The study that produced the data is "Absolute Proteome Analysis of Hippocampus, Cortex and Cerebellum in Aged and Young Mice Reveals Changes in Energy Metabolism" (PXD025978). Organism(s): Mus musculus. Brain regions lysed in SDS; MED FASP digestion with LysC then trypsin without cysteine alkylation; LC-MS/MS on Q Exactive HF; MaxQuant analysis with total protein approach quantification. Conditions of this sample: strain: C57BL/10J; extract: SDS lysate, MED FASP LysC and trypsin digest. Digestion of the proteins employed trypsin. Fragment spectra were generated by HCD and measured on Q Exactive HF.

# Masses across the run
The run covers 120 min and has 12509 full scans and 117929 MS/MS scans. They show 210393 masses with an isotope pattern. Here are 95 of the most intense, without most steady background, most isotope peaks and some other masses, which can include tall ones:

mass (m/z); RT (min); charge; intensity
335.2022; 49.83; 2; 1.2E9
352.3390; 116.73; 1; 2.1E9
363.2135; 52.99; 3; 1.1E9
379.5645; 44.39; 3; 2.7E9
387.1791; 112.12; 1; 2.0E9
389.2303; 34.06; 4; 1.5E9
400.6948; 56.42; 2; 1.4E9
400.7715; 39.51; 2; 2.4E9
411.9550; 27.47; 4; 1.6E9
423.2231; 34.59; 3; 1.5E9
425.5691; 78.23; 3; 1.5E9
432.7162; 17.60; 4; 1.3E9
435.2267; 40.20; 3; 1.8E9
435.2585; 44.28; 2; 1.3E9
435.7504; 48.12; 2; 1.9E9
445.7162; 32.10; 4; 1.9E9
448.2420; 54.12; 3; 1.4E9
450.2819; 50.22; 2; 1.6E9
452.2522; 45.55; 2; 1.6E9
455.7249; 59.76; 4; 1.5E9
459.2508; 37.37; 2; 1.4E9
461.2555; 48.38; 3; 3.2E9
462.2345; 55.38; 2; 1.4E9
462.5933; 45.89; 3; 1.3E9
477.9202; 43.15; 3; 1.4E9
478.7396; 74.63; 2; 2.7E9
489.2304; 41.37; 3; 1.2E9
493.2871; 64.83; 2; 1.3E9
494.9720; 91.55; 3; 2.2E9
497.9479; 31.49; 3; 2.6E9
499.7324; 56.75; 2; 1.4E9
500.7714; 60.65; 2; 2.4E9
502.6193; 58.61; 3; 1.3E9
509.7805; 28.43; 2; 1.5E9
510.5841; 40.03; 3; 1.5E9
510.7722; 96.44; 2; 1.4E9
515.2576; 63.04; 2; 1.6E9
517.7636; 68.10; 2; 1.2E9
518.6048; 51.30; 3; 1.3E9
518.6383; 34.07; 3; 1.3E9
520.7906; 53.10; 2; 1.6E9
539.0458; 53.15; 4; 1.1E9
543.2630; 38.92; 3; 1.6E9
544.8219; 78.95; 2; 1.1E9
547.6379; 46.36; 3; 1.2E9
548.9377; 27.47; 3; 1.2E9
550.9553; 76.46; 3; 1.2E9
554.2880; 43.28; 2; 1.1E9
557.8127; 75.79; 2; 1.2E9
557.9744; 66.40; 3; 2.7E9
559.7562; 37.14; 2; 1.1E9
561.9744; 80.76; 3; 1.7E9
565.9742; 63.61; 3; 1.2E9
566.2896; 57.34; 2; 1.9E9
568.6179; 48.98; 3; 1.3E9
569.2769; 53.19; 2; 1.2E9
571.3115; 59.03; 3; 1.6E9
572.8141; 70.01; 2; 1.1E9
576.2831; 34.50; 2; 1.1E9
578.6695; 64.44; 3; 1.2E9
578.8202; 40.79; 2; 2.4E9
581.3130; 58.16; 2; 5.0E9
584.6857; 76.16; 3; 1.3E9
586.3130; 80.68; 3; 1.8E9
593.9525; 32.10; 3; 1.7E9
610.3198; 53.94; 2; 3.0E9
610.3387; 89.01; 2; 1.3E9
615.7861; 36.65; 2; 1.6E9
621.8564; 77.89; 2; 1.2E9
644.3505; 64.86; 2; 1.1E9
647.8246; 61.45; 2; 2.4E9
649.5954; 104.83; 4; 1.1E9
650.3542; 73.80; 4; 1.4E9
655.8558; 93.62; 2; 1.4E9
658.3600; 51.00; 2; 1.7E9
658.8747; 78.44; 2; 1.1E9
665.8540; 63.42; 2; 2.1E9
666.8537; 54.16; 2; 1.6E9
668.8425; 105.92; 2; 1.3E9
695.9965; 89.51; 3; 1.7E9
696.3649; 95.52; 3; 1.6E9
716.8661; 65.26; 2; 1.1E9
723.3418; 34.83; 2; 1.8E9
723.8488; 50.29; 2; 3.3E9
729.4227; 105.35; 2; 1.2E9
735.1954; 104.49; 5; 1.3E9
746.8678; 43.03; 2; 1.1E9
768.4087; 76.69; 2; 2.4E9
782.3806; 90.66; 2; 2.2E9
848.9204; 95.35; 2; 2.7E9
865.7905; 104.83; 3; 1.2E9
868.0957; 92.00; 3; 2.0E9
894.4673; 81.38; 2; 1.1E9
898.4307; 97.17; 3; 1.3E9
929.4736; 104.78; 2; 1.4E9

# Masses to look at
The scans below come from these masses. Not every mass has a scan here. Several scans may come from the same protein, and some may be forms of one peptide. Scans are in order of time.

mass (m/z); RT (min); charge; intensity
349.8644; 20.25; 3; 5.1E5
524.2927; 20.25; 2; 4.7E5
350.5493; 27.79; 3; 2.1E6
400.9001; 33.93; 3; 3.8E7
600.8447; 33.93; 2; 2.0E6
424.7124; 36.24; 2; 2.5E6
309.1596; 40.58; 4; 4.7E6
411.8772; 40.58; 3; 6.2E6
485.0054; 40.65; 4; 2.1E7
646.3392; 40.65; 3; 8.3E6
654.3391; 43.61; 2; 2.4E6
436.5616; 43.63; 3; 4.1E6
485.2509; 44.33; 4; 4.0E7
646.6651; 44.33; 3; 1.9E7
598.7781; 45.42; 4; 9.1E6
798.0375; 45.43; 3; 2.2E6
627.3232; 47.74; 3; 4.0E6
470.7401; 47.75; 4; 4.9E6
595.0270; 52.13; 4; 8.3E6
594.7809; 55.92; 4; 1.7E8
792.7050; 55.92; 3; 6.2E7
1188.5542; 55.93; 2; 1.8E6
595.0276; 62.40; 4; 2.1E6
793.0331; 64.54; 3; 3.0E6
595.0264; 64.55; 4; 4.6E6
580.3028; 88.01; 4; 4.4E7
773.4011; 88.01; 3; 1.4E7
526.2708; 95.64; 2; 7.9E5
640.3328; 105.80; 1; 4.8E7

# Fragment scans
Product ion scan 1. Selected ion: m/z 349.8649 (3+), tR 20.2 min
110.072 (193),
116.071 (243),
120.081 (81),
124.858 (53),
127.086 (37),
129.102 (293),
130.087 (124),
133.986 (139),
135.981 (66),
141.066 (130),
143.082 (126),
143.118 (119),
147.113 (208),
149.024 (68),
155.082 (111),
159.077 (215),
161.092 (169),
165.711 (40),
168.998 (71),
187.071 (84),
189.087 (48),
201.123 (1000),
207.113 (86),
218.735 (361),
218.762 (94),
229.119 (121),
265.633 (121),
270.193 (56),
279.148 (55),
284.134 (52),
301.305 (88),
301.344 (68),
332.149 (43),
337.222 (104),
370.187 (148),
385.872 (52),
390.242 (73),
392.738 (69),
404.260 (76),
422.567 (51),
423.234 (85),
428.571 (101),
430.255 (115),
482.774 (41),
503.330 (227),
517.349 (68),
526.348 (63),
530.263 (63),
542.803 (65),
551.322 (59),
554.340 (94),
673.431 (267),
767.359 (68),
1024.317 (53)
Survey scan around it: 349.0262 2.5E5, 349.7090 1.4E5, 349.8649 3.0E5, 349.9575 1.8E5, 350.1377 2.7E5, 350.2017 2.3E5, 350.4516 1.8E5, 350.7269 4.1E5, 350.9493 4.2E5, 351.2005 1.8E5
Fragment assignments: 129.102 = y1-H2O | 130.087 = y1-NH3 | 147.113 = y1 | 161.092 = a2 | 189.087 = b2 | 337.222 = y6^2+ | 390.242 = y3 | 392.738 = y7-H2O^2+ | 430.255 = y8^2+ | 503.330 = y4 | 673.431 = y6
Match: STGEGIIRSK, probability 99%
Protein: Calsyntenin-1 (Clstn1, Q9EPL2)

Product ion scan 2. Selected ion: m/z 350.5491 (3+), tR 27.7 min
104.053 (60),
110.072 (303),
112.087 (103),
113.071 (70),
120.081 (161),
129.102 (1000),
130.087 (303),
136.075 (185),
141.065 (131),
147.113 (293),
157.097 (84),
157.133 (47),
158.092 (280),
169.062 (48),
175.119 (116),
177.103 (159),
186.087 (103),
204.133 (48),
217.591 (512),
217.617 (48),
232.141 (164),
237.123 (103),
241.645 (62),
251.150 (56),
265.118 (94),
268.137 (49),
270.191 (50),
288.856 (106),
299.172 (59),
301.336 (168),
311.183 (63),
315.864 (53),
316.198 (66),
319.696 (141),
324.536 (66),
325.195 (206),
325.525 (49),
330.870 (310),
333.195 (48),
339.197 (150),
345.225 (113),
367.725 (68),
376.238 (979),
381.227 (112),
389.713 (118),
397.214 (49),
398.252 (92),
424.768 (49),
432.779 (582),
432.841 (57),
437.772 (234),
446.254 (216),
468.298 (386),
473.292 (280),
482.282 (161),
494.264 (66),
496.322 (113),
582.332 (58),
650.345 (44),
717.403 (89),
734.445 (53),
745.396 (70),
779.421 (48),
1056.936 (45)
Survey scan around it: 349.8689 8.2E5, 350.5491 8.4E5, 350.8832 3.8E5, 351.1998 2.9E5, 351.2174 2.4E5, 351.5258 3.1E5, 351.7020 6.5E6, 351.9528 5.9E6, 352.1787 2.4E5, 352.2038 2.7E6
Fragment assignments: 110.072 = immonium H | 112.087 = immonium R-NH3 | 158.092 = a2 | 169.062 = b2-NH3 | 175.119 = y1 | 186.087 = b2 | 232.141 = y2 | 241.645 = y4^2+ | 288.856 = y7^3+ | 299.172 = b3 | 311.183 = y5-NH3^2+ | 319.696 = y5^2+ | 345.225 = y3 | 367.725 = y6-NH3^2+ | 376.238 = y6^2+ | 432.779 = y7^2+ | 468.298 = y8^2+ | 482.282 = y4 | 734.445 = y6-NH3
Match: NAILRHLGR, probability 99%
Protein: Glutathione S-transferase P 1 (Gstp1, P19157) (or a close relative)

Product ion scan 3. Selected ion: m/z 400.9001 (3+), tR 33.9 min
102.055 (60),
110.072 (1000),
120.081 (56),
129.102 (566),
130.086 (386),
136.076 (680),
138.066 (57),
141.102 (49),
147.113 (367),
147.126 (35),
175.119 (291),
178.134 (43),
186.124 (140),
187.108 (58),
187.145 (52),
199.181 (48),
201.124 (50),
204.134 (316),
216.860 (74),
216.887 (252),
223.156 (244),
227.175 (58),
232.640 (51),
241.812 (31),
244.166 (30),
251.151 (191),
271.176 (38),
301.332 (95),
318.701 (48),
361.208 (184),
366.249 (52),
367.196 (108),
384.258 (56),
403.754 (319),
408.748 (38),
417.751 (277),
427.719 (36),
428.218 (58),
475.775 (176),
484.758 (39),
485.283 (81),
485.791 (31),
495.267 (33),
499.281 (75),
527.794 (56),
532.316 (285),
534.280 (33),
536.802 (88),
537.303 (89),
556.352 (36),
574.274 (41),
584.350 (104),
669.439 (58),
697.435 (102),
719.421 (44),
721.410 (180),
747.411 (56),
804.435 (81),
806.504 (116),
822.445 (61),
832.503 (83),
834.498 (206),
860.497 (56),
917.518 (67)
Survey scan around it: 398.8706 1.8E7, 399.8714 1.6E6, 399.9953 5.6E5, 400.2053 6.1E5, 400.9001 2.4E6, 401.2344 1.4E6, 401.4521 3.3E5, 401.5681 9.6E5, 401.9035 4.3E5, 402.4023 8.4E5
Fragment assignments: 110.072 = immonium H | 129.102 = y1-H2O | 130.086 = y1-NH3 | 136.076 = immonium Y | 147.113 = y1 | 186.124 = y2-H2O | 187.108 = y2-NH3 | 201.124 = internal SL | 204.134 = y2 | 223.156 = a2 | 232.640 = b4^2+ | 251.151 = b2 | 361.208 = b7^2+ | 367.196 = y3 | 408.748 = b8-H2O^2+ | 417.751 = b8^2+ | 475.775 = y9^2+ | 499.281 = b9^2+ | 527.794 = b10^2+ | 532.316 = y10^2+ | 534.280 = b5-NH3 | 537.303 = y5 | 721.410 = b7 | 806.504 = a8 | 834.498 = b8
Match: HLGRSLGLYGK, probability 99%
Protein: Glutathione S-transferase P 1 (Gstp1, P19157) (or a close relative)

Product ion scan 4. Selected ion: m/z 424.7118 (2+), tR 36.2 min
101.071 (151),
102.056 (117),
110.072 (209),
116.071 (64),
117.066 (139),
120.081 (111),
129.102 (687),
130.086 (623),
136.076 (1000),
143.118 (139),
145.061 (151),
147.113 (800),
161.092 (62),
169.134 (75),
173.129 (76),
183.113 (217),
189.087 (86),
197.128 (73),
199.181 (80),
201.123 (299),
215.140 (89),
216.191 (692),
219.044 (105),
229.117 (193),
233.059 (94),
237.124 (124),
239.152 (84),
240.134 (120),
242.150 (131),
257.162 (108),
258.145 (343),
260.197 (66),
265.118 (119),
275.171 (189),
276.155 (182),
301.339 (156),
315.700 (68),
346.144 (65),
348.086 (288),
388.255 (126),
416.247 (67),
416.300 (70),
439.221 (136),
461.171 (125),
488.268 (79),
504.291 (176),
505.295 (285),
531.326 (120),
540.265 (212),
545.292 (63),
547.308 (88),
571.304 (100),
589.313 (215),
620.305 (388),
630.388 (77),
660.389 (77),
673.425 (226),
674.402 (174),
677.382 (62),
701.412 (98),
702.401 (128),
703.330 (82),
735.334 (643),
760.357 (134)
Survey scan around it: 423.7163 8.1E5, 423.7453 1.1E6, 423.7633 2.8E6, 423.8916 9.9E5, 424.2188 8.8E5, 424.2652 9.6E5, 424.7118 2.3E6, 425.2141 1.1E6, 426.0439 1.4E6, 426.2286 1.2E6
Fragment assignments: 101.071 = immonium Q | 102.056 = immonium E | 129.102 = y1-H2O | 130.086 = y1-NH3 | 147.113 = y1 | 201.123 = a2 | 229.117 = b2 | 257.162 = y2-H2O | 258.145 = y2-NH3 | 275.171 = y2 | 346.144 = internal CEL | 348.086 = internal DCE | 388.255 = y3 | 461.171 = b4 | 620.305 = y5 | 735.334 = y6
Match: LDCELQK, probability 60% or IDCELQK, probability 35%
I/L variants: identical fragment masses.
Protein: Calsyntenin-1 (Clstn1, Q9EPL2) (or a close relative)

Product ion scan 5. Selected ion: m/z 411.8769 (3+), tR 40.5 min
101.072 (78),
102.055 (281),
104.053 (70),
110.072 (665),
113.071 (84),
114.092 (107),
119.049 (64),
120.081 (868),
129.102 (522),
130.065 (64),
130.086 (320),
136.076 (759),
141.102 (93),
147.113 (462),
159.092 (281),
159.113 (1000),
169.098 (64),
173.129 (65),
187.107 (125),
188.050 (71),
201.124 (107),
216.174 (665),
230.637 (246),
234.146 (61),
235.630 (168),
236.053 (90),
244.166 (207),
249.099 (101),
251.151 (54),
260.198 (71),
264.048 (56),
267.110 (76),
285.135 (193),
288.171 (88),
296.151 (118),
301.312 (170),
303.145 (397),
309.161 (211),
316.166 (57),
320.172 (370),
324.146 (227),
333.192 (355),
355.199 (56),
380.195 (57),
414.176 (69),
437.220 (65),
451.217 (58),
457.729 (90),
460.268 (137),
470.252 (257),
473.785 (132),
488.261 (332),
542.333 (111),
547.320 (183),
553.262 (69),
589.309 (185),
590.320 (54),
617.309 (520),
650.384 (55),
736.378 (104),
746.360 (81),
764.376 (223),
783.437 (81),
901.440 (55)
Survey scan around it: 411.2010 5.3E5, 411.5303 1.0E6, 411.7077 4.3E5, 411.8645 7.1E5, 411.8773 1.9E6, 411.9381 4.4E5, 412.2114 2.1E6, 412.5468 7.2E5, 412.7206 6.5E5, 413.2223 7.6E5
Fragment assignments: 102.055 = immonium E | 110.072 = immonium H | 120.081 = immonium F | 129.102 = y1-H2O | 130.086 = y1-NH3 | 136.076 = immonium Y | 141.102 = internal PA-CO | 147.113 = y1 | 159.092 = immonium W | 169.098 = internal PA | 235.630 = y3^2+ | 285.135 = internal FH | 296.151 = internal HW-CO | 303.145 = b2-NH3 | 309.161 = b5^2+ | 316.166 = y2-NH3 | 320.172 = b2 | 324.146 = internal HW | 333.192 = y2 | 414.176 = internal EFH | 451.217 = b7^2+ | 457.729 = y7^2+ | 460.268 = a4 | 470.252 = y3 | 488.261 = b4 | 589.309 = a5 | 617.309 = b5 | 736.378 = a6 | 746.360 = y5 | 764.376 = b6 | 901.440 = b7
Match: YRPAEFHWK, probability 99%
Protein: Calsyntenin-1 (Clstn1, Q9EPL2)

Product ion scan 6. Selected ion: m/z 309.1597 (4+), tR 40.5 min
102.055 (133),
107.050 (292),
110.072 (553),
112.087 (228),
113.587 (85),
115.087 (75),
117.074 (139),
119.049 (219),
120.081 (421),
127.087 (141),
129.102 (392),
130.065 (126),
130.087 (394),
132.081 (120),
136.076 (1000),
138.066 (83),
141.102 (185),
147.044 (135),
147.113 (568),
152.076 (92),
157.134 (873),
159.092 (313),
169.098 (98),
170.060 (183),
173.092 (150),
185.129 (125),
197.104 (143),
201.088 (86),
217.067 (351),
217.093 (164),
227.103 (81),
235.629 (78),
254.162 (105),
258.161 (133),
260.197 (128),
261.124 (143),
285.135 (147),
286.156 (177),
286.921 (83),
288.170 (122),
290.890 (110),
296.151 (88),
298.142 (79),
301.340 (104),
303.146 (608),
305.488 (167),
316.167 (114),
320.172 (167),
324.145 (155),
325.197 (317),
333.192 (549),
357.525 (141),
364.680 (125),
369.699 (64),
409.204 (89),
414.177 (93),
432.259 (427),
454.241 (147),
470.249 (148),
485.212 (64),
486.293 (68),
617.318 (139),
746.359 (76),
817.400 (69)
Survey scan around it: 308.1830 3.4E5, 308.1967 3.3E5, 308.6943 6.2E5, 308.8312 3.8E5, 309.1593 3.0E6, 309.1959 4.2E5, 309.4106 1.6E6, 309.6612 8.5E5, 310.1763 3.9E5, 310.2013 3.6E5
Same neutral mass as scan 5, in a different charge state and at about the same time. The peaks in common include that scan's b2, y1, y2, y3, y3^2+ and y5.
Fragment assignments: 102.055 = immonium E | 110.072 = immonium H | 112.087 = immonium R-NH3 | 120.081 = immonium F | 129.102 = y1-H2O | 130.087 = y1-NH3 | 136.076 = immonium Y | 141.102 = internal PA-CO | 147.113 = y1 | 152.076 = b2-NH3^2+ | 159.092 = immonium W | 169.098 = internal PA | 173.092 = internal AE-CO | 201.088 = internal AE | 235.629 = y3^2+ | 254.162 = internal RP | 285.135 = internal FH | 296.151 = internal HW-CO | 298.142 = internal PAE | 303.146 = b2-NH3 | 305.488 = y7^3+ | 316.167 = y2-NH3 | 320.172 = b2 | 324.145 = internal HW | 325.197 = internal RPA | 333.192 = y2 | 357.525 = y8^3+ | 364.680 = y5-H2O^2+ | 409.204 = y6^2+ | 414.177 = internal EFH | 454.241 = internal RPAE | 470.249 = y3 | 485.212 = internal AEFH | 617.318 = y4 | 746.359 = y5 | 817.400 = y6
Match: YRPAEFHWK, probability 99%
Protein: Calsyntenin-1 (Clstn1, Q9EPL2)

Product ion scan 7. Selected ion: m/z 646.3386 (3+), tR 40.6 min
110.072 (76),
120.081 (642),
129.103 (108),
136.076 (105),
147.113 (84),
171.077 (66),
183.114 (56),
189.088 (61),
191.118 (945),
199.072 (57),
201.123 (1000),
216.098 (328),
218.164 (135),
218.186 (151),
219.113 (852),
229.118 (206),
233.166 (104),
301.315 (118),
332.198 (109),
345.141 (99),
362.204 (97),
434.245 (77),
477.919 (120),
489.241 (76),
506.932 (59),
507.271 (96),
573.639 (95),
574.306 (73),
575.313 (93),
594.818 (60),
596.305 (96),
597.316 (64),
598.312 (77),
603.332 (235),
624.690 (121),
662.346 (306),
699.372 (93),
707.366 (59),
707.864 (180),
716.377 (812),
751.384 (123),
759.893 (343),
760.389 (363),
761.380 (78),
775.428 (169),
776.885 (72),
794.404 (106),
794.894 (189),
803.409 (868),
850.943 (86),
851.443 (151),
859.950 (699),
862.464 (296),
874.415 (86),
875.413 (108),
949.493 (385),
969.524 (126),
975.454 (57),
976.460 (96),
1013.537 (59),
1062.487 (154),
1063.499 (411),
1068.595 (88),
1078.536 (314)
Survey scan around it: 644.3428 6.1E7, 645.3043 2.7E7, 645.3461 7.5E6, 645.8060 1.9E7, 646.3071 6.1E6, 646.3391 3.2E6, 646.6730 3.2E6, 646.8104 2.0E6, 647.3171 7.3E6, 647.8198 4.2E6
Fragment assignments: 110.072 = immonium H | 120.081 = immonium F | 129.103 = y1-H2O | 147.113 = y1 | 183.114 = internal LS-H2O | 191.118 = a2 | 201.123 = internal LS | 219.113 = b2 | 332.198 = b3 | 489.241 = y5 | 573.639 = y16^3+ | 594.818 = y11-NH3^2+ | 603.332 = y11^2+ | 699.372 = y7 | 707.366 = y13-H2O^2+ | 707.864 = y13-NH3^2+ | 716.377 = y13^2+ | 751.384 = y14-NH3^2+ | 759.893 = y14^2+ | 760.389 = y14^2+ isotope | 794.404 = y15-H2O^2+ | 794.894 = y15-NH3^2+ | 803.409 = y15^2+ | 850.943 = y16-H2O^2+ | 851.443 = y16-NH3^2+ | 859.950 = y16^2+ | 969.524 = y9 | 1068.595 = y10
Match: AFLSSPEHVNRPINGNGK, probability 99%
Protein: Glutathione S-transferase P 1 (Gstp1, P19157) (or a close relative)

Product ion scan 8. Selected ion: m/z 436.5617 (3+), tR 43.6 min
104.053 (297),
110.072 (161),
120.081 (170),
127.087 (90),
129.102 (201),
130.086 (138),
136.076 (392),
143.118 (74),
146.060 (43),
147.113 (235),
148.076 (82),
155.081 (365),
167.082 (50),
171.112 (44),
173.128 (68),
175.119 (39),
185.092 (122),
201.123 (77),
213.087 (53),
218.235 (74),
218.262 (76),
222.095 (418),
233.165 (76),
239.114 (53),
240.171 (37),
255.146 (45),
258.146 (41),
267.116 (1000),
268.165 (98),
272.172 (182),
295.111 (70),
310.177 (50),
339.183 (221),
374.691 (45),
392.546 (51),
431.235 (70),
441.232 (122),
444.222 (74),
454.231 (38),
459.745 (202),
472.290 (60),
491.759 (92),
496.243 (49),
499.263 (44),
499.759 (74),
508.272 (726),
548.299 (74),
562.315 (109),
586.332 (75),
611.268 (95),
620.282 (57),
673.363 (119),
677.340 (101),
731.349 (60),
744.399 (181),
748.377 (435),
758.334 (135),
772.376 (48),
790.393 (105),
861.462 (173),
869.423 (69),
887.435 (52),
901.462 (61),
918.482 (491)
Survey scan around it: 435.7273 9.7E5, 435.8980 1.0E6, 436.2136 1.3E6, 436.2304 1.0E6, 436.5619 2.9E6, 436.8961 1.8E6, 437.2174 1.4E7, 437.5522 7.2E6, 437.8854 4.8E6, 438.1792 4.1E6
Fragment assignments: 110.072 = immonium H | 175.119 = y1 | 185.092 = a2 | 213.087 = b2 | 255.146 = y2-NH3 | 272.172 = y2 | 441.232 = y8^2+ | 472.290 = y4 | 491.759 = y9^2+ | 548.299 = y10^2+ | 586.332 = y5 | 673.363 = y6 | 744.399 = y7
Match: DPLTHASNSLPR, probability 90%
Protein: Spastin (Spast, Q9QYY8)

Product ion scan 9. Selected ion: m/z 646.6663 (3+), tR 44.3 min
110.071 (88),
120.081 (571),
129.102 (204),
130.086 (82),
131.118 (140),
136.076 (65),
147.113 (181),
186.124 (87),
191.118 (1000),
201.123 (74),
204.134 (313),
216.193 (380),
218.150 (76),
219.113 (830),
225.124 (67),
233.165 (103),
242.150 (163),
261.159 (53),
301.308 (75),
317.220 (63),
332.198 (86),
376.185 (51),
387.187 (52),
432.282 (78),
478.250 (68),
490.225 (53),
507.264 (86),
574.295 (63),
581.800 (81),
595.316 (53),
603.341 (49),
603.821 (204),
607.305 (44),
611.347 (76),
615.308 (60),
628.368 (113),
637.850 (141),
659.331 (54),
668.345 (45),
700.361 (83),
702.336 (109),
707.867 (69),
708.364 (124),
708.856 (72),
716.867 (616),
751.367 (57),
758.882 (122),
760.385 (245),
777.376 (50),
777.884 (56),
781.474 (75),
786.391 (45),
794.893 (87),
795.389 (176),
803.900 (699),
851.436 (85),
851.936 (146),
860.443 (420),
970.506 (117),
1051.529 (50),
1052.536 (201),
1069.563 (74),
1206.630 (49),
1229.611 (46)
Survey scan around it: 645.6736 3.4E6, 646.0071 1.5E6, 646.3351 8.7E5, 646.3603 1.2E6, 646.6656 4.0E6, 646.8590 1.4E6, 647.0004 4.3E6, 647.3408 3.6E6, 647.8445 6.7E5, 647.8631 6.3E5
Against scan 7, this peptide measures about 0.98 Da heavier. Shared peaks include that scan's b2, b3 and y1. Moved by the same mass, divided by the ion's charge: scan 7's y5 to 490.225, y7 to 700.361, y9 to 970.506, y11^2+ to 603.821, y13^2+ to 716.867.
Fragment assignments: 110.071 = immonium H | 120.081 = immonium F | 129.102 = y1-H2O | 130.086 = y1-NH3 | 147.113 = y1 | 186.124 = y2-H2O | 191.118 = a2 | 201.123 = internal LS | 204.134 = y2 | 219.113 = b2 | 233.165 = internal FL-CO | 261.159 = internal FL | 332.198 = b3 | 376.185 = y4 | 490.225 = y5 | 603.821 = y11^2+ | 668.345 = b12^2+ | 700.361 = y7 | 707.867 = y13-H2O^2+ | 716.867 = y13^2+ | 760.385 = y14^2+ | 794.893 = y15-H2O^2+ | 795.389 = y15-NH3^2+ | 803.900 = y15^2+ | 851.436 = y16-H2O^2+ | 851.936 = y16-NH3^2+ | 860.443 = y16^2+ | 970.506 = y9 | 1206.630 = y11
Match: AFLSSPEHVNRPINGN(deam)GK, probability 95%
Protein: Glutathione S-transferase P 1 (Gstp1, P19157) (or a close relative)

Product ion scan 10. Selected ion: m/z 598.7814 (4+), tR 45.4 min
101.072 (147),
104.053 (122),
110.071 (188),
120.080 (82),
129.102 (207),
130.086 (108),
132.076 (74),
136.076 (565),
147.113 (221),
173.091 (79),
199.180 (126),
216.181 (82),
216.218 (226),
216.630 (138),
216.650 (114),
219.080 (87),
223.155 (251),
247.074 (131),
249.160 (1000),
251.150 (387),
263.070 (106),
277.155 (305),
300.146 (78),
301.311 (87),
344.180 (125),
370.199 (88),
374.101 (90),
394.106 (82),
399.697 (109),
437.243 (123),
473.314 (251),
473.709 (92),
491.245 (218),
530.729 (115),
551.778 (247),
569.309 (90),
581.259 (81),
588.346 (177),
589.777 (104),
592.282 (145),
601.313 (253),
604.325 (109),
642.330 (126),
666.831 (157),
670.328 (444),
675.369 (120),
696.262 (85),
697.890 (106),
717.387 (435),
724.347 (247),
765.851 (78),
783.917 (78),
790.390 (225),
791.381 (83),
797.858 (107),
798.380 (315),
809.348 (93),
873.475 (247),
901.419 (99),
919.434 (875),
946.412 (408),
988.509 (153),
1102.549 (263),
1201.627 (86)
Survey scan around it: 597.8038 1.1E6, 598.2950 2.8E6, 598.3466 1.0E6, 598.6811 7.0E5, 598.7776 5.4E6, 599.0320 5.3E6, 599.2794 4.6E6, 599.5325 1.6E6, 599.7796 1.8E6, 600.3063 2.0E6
Fragment assignments: 101.072 = immonium Q | 104.053 = immonium M | 129.102 = y1-H2O | 130.086 = y1-NH3 | 147.113 = y1 | 300.146 = b5^2+ | 399.697 = b7^2+ | 437.243 = y8^2+ | 473.314 = y4 | 530.729 = b9^2+ | 551.778 = y10^2+ | 588.346 = y5 | 601.313 = y11^2+ | 642.330 = a6 | 666.831 = y12^2+ | 670.328 = b6 | 717.387 = y6 | 724.347 = y13^2+ | 797.858 = y14^2+ | 798.380 = b7 | 873.475 = y8 | 988.509 = y9 | 1102.549 = y10 | 1201.627 = y11
Match: NQREAAQM(ox)DMVNDGVEDLRGK, probability 99%
Protein: Glutathione S-transferase P 1 (Gstp1, P19157)
Looks chimeric with: YIEDAIGESAK (2+, m/z 598.30): 277.155 = b2 | 491.245 = y5 | 675.369 = y7 | 790.390 = y8 | 919.434 = y9

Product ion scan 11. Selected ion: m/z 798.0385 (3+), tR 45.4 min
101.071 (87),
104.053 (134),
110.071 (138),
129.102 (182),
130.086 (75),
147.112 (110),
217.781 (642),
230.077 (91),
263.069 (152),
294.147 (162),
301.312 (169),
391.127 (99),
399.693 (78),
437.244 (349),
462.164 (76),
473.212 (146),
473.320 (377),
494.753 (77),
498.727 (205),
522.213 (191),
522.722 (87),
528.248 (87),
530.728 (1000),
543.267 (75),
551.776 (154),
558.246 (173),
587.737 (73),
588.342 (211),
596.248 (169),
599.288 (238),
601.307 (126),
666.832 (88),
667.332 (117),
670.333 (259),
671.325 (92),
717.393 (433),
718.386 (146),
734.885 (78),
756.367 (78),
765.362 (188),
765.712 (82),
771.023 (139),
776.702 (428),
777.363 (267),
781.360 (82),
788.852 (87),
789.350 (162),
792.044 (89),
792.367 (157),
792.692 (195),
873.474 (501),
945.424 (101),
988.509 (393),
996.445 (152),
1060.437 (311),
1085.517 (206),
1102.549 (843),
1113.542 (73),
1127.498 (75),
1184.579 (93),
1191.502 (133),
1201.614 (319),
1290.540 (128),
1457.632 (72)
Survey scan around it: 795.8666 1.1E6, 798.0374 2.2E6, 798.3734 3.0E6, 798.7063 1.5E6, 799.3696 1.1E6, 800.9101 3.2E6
Same neutral mass as scan 10, in a different charge state and at about the same time. Shared peaks include that scan's y8, y8^2+, y9, y10, y10^2+, y11, y11^2+ and y12^2+.
Fragment assignments: 101.071 = immonium Q | 104.053 = immonium M | 129.102 = y1-H2O | 130.086 = y1-NH3 | 147.112 = y1 | 230.077 = internal ND | 263.069 = internal M(ox)D | 391.127 = internal QM(ox)D | 399.693 = b7^2+ | 437.244 = y8^2+ | 462.164 = internal AQM(ox)D | 473.212 = b8^2+ | 473.320 = y4 | 494.753 = y9^2+ | 522.213 = b9-NH3^2+ | 528.248 = b4 | 530.728 = b9^2+ | 543.267 = y10-NH3^2+ | 551.776 = y10^2+ | 587.737 = b10-NH3^2+ | 588.342 = y5 | 596.248 = b10^2+ | 599.288 = b5 | 601.307 = y11^2+ | 666.832 = y12^2+ | 667.332 = y12^2+ isotope | 670.333 = b6 | 717.393 = y6 | 776.702 = parent-CH4SO^3+ | 781.360 = b7-NH3 | 788.852 = y14-H2O^2+ | 789.350 = y14-NH3^2+ | 792.044 = parent-H2O^3+ | 792.367 = parent-NH3^3+ | 873.474 = y8 | 945.424 = b8 | 988.509 = y9 | 996.445 = b9-CH4SO | 1060.437 = b9 | 1085.517 = y10-NH3 | 1102.549 = y10 | 1184.579 = y11-NH3 | 1191.502 = b10 | 1201.614 = y11 | 1290.540 = b11
Match: NQREAAQM(ox)DMVNDGVEDLRGK, probability 99%
Protein: Glutathione S-transferase P 1 (Gstp1, P19157)

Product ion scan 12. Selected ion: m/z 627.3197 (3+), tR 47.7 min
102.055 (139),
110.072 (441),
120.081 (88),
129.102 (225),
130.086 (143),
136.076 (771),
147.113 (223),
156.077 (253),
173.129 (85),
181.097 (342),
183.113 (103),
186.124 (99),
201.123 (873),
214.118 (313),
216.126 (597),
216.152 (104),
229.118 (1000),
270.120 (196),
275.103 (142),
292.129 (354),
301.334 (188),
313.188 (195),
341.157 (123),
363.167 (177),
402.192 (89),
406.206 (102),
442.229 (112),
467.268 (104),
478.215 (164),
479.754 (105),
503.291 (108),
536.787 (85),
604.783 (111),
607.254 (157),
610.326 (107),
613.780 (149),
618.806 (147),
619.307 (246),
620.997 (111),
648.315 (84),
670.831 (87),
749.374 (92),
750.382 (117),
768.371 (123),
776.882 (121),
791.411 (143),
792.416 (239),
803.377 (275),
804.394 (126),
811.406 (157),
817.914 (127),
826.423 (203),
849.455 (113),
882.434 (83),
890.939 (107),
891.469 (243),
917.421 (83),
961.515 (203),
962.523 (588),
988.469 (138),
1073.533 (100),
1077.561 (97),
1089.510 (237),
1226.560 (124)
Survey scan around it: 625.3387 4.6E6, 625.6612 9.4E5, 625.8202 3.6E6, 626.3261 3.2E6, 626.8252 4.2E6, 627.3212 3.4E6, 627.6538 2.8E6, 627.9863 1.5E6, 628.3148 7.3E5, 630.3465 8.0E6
Fragment assignments: 102.055 = immonium E | 110.072 = immonium H | 156.077 = y1 | 186.124 = internal VN-CO | 201.123 = a2 | 214.118 = internal VN | 229.118 = b2 | 270.120 = y2 | 313.188 = internal VNV | 341.157 = y3 | 402.192 = y7^2+ | 442.229 = b4 | 478.215 = y4 | 604.783 = y11-H2O^2+ | 607.254 = y5 | 613.780 = y11^2+ | 768.371 = y14-NH3^2+ | 776.882 = y14^2+ | 803.377 = y7 | 817.914 = y15-NH3^2+ | 826.423 = y15^2+ | 882.434 = y16-NH3^2+ | 890.939 = y16^2+ | 917.421 = y8 | 988.469 = y9 | 1077.561 = b10 | 1089.510 = y10 | 1226.560 = y11
Match: VEVNVIHTANPVEHANH, probability 99%
Protein: Calsyntenin-1 (Clstn1, Q9EPL2)

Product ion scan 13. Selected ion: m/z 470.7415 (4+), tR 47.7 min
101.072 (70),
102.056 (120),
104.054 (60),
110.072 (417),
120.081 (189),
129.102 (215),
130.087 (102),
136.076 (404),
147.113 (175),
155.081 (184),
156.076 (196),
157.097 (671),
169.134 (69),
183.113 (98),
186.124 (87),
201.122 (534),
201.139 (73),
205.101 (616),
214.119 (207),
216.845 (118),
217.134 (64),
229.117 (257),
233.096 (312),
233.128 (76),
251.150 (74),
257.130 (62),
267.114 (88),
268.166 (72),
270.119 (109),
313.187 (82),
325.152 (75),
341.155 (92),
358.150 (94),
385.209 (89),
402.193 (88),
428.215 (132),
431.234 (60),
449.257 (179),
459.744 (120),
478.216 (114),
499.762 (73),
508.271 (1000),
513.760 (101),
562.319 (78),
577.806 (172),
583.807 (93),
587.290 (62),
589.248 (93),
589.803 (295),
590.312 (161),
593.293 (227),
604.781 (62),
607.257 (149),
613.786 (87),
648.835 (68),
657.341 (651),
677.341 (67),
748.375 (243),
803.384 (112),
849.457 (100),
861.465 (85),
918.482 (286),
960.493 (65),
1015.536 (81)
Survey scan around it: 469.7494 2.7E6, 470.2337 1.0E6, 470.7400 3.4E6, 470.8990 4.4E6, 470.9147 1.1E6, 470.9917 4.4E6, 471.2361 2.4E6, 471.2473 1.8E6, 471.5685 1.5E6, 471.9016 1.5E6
The same neutral mass as scan 12, at another charge and at about the same time. Shared peaks include that scan's y1, y2, y3, y4, y5, y7, y7^2+ and y11^2+.
Fragment assignments: 102.056 = immonium E | 110.072 = immonium H | 156.076 = y1 | 201.122 = a2 | 229.117 = b2 | 270.119 = y2 | 313.187 = internal VNV | 341.155 = y3 | 402.193 = y7^2+ | 478.216 = y4 | 589.248 = y5-H2O | 604.781 = y11-H2O^2+ | 607.257 = y5 | 613.786 = y11^2+ | 803.384 = y7
Match: VEVNVIHTANPVEHANH, probability 99%
Protein: Calsyntenin-1 (Clstn1, Q9EPL2)

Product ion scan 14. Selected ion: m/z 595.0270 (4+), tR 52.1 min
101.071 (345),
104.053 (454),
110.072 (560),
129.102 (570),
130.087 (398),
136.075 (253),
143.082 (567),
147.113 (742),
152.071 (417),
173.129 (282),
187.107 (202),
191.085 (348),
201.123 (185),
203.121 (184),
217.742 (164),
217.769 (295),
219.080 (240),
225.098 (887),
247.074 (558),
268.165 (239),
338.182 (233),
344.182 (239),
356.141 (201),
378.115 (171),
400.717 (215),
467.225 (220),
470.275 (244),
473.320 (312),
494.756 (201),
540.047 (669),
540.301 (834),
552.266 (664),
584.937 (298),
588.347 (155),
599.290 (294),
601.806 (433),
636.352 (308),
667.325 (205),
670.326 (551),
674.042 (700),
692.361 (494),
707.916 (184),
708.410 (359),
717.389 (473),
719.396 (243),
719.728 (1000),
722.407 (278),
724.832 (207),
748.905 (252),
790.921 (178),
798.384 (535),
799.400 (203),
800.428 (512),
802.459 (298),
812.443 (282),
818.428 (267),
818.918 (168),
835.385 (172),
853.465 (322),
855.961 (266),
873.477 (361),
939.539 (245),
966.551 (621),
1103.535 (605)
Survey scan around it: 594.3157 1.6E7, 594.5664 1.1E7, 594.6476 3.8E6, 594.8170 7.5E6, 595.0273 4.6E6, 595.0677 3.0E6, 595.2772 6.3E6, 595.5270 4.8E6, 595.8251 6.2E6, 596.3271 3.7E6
Against scan 11, the neutral mass is about 15.01 Da lighter. The peaks in common include scan 11's b5, b6, y1, y4, y5, y6, y8 and y9^2+.
Fragment assignments: 101.071 = immonium Q | 104.053 = immonium M | 129.102 = y1-H2O | 130.087 = y1-NH3 | 147.113 = y1 | 187.107 = y2-NH3 | 225.098 = b2-H2O | 378.115 = internal MDM | 473.320 = y4 | 494.756 = y9^2+ | 552.266 = y10^2+ | 588.347 = y5 | 599.290 = b5 | 601.806 = y11^2+ | 667.325 = y12^2+ | 670.326 = b6 | 717.389 = y6 | 724.832 = y13^2+ | 798.384 = b7 | 873.477 = y8 | 1103.535 = y10
Match: NQREAAQMDMVN(deam)DGVEDLRGK, probability 99%
Protein: Glutathione S-transferase P 1 (Gstp1, P19157)

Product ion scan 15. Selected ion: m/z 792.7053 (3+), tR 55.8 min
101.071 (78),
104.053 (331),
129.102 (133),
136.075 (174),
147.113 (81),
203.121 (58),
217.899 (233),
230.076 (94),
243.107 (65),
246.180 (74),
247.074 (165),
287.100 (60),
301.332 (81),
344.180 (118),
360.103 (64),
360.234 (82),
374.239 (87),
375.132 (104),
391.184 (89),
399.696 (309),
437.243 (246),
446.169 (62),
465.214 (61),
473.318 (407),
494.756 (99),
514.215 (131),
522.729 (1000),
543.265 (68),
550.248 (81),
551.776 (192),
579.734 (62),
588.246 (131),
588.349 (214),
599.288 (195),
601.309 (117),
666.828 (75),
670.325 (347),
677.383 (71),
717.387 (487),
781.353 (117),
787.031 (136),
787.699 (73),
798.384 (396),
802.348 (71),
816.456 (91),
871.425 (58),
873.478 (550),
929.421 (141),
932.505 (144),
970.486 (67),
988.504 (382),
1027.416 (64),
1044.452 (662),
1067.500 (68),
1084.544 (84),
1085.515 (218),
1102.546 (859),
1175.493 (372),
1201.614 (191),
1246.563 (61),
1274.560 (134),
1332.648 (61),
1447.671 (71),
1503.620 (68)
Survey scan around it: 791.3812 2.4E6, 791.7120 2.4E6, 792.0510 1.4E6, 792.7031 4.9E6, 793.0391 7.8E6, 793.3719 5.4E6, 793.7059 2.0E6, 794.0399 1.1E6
Compared with scan 14, the neutral mass is about 0.98 Da lighter. Shared peaks include scan 14's b6, b7, y1, y4, y5, y6, y8 and y9^2+. Moved by the same mass, divided by the ion's charge: that scan's y10 to 1102.546, y10^2+ to 551.776, y11^2+ to 601.309, y12^2+ to 666.828.
Fragment assignments: 101.071 = immonium Q | 104.053 = immonium M | 129.102 = y1-H2O | 147.113 = y1 | 230.076 = internal ND | 243.107 = b2 | 247.074 = internal MD | 287.100 = internal NDG | 360.234 = y3 | 375.132 = internal QMD | 391.184 = b7-NH3^2+ | 399.696 = b7^2+ | 437.243 = y8^2+ | 446.169 = internal AQMD | 465.214 = b8^2+ | 473.318 = y4 | 494.756 = y9^2+ | 514.215 = b9-NH3^2+ | 522.729 = b9^2+ | 543.265 = y10-NH3^2+ | 551.776 = y10^2+ | 579.734 = b10-NH3^2+ | 588.246 = b10^2+ | 588.349 = y5 | 599.288 = b5 | 601.309 = y11^2+ | 666.828 = y12^2+ | 670.325 = b6 | 717.387 = y6 | 781.353 = b7-NH3 | 787.031 = parent-NH3^3+ | 798.384 = b7 | 816.456 = y7 | 873.478 = y8 | 929.421 = b8 | 970.486 = y9-H2O | 988.504 = y9 | 1027.416 = b9-NH3 | 1044.452 = b9 | 1067.500 = y19^2+ | 1084.544 = y10-H2O | 1085.515 = y10-NH3 | 1102.546 = y10 | 1175.493 = b10 | 1201.614 = y11 | 1246.563 = a11 | 1274.560 = b11 | 1332.648 = y12 | 1447.671 = y13 | 1503.620 = b13
Match: NQREAAQMDMVNDGVEDLRGK, probability 99%
Protein: Glutathione S-transferase P 1 (Gstp1, P19157)

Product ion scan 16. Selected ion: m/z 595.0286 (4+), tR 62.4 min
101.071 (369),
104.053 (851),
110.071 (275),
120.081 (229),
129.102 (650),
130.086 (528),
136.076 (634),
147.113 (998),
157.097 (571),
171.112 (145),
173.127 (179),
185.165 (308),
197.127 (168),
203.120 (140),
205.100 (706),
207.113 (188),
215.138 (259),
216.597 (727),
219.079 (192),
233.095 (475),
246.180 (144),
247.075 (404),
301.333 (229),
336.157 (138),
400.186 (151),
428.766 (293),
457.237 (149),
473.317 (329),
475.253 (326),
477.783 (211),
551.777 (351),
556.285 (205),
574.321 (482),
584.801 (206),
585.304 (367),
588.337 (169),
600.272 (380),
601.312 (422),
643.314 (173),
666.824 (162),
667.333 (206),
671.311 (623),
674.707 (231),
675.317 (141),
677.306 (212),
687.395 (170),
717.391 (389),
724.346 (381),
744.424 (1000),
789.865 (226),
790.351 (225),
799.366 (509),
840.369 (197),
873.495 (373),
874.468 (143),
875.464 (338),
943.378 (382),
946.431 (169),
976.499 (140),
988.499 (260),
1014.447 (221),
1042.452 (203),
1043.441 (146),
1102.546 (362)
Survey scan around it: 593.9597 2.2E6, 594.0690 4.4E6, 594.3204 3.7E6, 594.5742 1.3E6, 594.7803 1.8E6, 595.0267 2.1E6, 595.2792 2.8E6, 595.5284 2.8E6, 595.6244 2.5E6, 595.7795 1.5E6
The same precursor as scan 14, but 10 min later. A modification may sit on another residue here, which would move the fragments between the two sites. The peaks in common include that scan's y1, y4, y5, y6 and y8.
Fragment assignments: 101.071 = immonium Q | 104.053 = immonium M | 129.102 = y1-H2O | 130.086 = y1-NH3 | 147.113 = y1 | 336.157 = b6^2+ | 400.186 = b7^2+ | 473.317 = y4 | 551.777 = y10^2+ | 588.337 = y5 | 600.272 = b5 | 601.312 = y11^2+ | 643.314 = a6 | 666.824 = y12^2+ | 671.311 = b6 | 717.391 = y6 | 724.346 = y13^2+ | 789.865 = y14^2+ | 799.366 = b7 | 873.495 = y8 | 988.499 = y9 | 1102.546 = y10
Match: N(deam)QREAAQMDMVNDGVEDLRGK, probability 70% or NQ(deam)REAAQMDMVNDGVEDLRGK, probability 15% or another sequence or form, probability 15%
Same sequence; the site is what is uncertain.
Protein: Glutathione S-transferase P 1 (Gstp1, P19157)

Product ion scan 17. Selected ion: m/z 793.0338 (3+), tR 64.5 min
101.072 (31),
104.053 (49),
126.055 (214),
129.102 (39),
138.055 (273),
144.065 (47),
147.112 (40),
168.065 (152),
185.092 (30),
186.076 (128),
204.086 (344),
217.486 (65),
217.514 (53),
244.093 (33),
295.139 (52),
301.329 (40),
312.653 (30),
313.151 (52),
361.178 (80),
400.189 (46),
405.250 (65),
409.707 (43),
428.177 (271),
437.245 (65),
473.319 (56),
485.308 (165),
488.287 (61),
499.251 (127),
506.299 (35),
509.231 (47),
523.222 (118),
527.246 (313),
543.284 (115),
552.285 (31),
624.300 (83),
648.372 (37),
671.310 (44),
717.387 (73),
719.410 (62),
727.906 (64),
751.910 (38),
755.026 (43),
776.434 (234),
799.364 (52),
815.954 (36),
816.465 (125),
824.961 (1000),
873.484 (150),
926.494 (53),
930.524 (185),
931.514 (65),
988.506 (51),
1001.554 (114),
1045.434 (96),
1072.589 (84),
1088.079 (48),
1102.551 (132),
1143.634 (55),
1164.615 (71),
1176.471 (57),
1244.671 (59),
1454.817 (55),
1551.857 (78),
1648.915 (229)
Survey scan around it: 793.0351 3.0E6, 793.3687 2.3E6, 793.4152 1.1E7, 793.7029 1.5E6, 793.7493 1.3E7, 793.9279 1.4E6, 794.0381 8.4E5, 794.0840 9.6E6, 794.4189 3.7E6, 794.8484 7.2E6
The same neutral mass as scan 14, at another charge, but 12 min later. A modification may sit on another residue here, which would move the fragments between the two sites. Shared peaks include that scan's y1, y4, y6 and y8.
Fragment assignments: 101.072 = immonium Q | 104.053 = immonium M | 129.102 = y1-H2O | 147.112 = y1 | 244.093 = b2 | 400.189 = b3 | 437.245 = y8^2+ | 473.319 = y4 | 523.222 = b9^2+ | 671.310 = b6 | 717.387 = y6 | 799.364 = b7 | 816.465 = y7 | 873.484 = y8 | 988.506 = y9 | 1045.434 = b9 | 1102.551 = y10 | 1176.471 = b10
Match: N(deam)QREAAQMDMVNDGVEDLRGK, probability 90% or NQ(deam)REAAQMDMVNDGVEDLRGK, probability 5%
Same sequence; the site is what is uncertain.
Protein: Glutathione S-transferase P 1 (Gstp1, P19157)

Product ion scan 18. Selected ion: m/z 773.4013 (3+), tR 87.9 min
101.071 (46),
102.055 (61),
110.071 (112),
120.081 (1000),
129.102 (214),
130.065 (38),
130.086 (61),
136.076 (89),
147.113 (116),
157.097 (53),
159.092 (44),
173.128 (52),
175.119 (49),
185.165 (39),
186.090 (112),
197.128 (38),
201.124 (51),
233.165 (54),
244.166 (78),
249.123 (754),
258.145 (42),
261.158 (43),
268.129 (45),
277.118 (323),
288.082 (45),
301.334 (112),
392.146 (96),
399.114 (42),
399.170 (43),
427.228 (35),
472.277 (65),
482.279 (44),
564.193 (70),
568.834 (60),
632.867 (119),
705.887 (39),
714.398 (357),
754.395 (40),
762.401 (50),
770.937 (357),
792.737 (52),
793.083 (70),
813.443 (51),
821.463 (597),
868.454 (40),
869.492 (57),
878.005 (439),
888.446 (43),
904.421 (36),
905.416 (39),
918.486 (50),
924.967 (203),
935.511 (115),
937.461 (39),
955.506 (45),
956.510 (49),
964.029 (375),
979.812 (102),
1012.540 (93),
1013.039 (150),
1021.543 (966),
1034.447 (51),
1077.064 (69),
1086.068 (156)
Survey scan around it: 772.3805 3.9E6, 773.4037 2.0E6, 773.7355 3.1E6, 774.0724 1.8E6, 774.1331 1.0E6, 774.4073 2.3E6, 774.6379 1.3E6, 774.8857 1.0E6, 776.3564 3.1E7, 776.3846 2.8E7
Fragment assignments: 101.071 = immonium Q | 102.055 = immonium E | 110.071 = immonium H | 120.081 = immonium F | 136.076 = immonium Y | 175.119 = y1 | 249.123 = a2 | 277.118 = b2 | 288.082 = internal DGD | 392.146 = b3 | 482.279 = y4 | 564.193 = b5 | 568.834 = y10^2+ | 632.867 = y11^2+ | 705.887 = y12-NH3^2+ | 714.398 = y12^2+ | 770.937 = y13^2+ | 821.463 = y14^2+ | 869.492 = y15-NH3^2+ | 878.005 = y15^2+ | 935.511 = y16^2+ | 955.506 = y17-NH3^2+ | 964.029 = y17^2+ | 1012.540 = y18-H2O^2+ | 1013.039 = y18-NH3^2+ | 1021.543 = y18^2+ | 1077.064 = y19-H2O^2+ | 1086.068 = y19^2+
Match: FEDGDLTLYQSNAILRHLGR, probability 99%
Protein: Glutathione S-transferase P 1 (Gstp1, P19157) (or a close relative)

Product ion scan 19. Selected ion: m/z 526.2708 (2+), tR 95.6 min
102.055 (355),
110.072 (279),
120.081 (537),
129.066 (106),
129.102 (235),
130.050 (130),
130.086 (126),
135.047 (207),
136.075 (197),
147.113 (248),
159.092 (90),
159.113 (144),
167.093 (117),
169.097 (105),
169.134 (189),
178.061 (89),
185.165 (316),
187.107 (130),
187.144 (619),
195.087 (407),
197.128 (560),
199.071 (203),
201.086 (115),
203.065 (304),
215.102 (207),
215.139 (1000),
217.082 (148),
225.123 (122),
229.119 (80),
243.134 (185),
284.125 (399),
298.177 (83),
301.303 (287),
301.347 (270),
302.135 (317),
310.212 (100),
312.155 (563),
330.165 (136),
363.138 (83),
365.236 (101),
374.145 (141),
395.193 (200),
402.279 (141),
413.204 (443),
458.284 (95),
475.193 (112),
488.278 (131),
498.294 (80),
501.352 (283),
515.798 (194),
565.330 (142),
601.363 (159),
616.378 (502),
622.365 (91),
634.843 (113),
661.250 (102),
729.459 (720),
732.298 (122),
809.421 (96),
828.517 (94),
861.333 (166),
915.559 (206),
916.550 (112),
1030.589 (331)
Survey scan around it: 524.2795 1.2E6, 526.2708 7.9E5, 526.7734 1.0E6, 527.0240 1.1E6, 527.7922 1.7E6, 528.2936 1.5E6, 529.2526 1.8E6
Fragment assignments: nothing assigned
Match: no reliable match

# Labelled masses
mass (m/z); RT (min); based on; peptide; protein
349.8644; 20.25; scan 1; STGEGIIRSK; Clstn1
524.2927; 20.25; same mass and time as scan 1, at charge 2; STGEGIIRSK; Clstn1
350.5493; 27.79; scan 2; NAILRHLGR; Gstp1 (or a close relative)
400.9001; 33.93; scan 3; HLGRSLGLYGK; Gstp1 (or a close relative)
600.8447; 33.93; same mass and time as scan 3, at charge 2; HLGRSLGLYGK; Gstp1 (or a close relative)
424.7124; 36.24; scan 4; LDCELQK (I or L uncertain); Clstn1 (or a close relative)
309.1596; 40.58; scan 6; YRPAEFHWK; Clstn1
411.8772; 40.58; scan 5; YRPAEFHWK; Clstn1
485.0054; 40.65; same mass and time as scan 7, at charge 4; AFLSSPEHVNRPINGNGK; Gstp1 (or a close relative)
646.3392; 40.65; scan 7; AFLSSPEHVNRPINGNGK; Gstp1 (or a close relative)
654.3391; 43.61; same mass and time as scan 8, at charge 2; DPLTHASNSLPR; Spast
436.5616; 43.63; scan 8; DPLTHASNSLPR; Spast
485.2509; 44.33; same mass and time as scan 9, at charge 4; AFLSSPEHVNRPINGN(deam)GK; Gstp1 (or a close relative)
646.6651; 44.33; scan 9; AFLSSPEHVNRPINGN(deam)GK; Gstp1 (or a close relative)
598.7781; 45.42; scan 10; NQREAAQM(ox)DMVNDGVEDLRGK; Gstp1
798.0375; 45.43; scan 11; NQREAAQM(ox)DMVNDGVEDLRGK; Gstp1
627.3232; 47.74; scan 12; VEVNVIHTANPVEHANH; Clstn1
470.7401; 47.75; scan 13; VEVNVIHTANPVEHANH; Clstn1
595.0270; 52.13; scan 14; NQREAAQMDMVN(deam)DGVEDLRGK; Gstp1
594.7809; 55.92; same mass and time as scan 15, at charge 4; NQREAAQMDMVNDGVEDLRGK; Gstp1
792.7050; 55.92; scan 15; NQREAAQMDMVNDGVEDLRGK; Gstp1
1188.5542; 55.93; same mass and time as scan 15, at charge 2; NQREAAQMDMVNDGVEDLRGK; Gstp1
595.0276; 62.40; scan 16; N(deam)QREAAQMDMVNDGVEDLRGK (site uncertain); Gstp1
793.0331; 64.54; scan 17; N(deam)QREAAQMDMVNDGVEDLRGK (site uncertain); Gstp1
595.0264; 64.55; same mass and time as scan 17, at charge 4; N(deam)QREAAQMDMVNDGVEDLRGK (site uncertain); Gstp1
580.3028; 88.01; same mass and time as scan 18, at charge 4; FEDGDLTLYQSNAILRHLGR; Gstp1 (or a close relative)
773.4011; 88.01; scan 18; FEDGDLTLYQSNAILRHLGR; Gstp1 (or a close relative)
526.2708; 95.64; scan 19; unknown; -
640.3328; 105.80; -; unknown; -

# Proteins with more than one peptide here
- Scans 1, 4, 5, 6, 12 and 13: 4 peptides of Calsyntenin-1 (Clstn1, Q9EPL2). These scans cover residues 104-113, 116-122, 441-449 and 808-824 of its 979 residues. 1 of the peptides could also come from a close relative.
- Scans 2, 3, 7, 9, 10, 11, 14, 15, 16, 17 and 18: 5 peptides of Glutathione S-transferase P 1 (Gstp1, P19157). These scans cover residues 56-103 and 192-209 of its 210 residues. 4 of the peptides could also come from a close relative.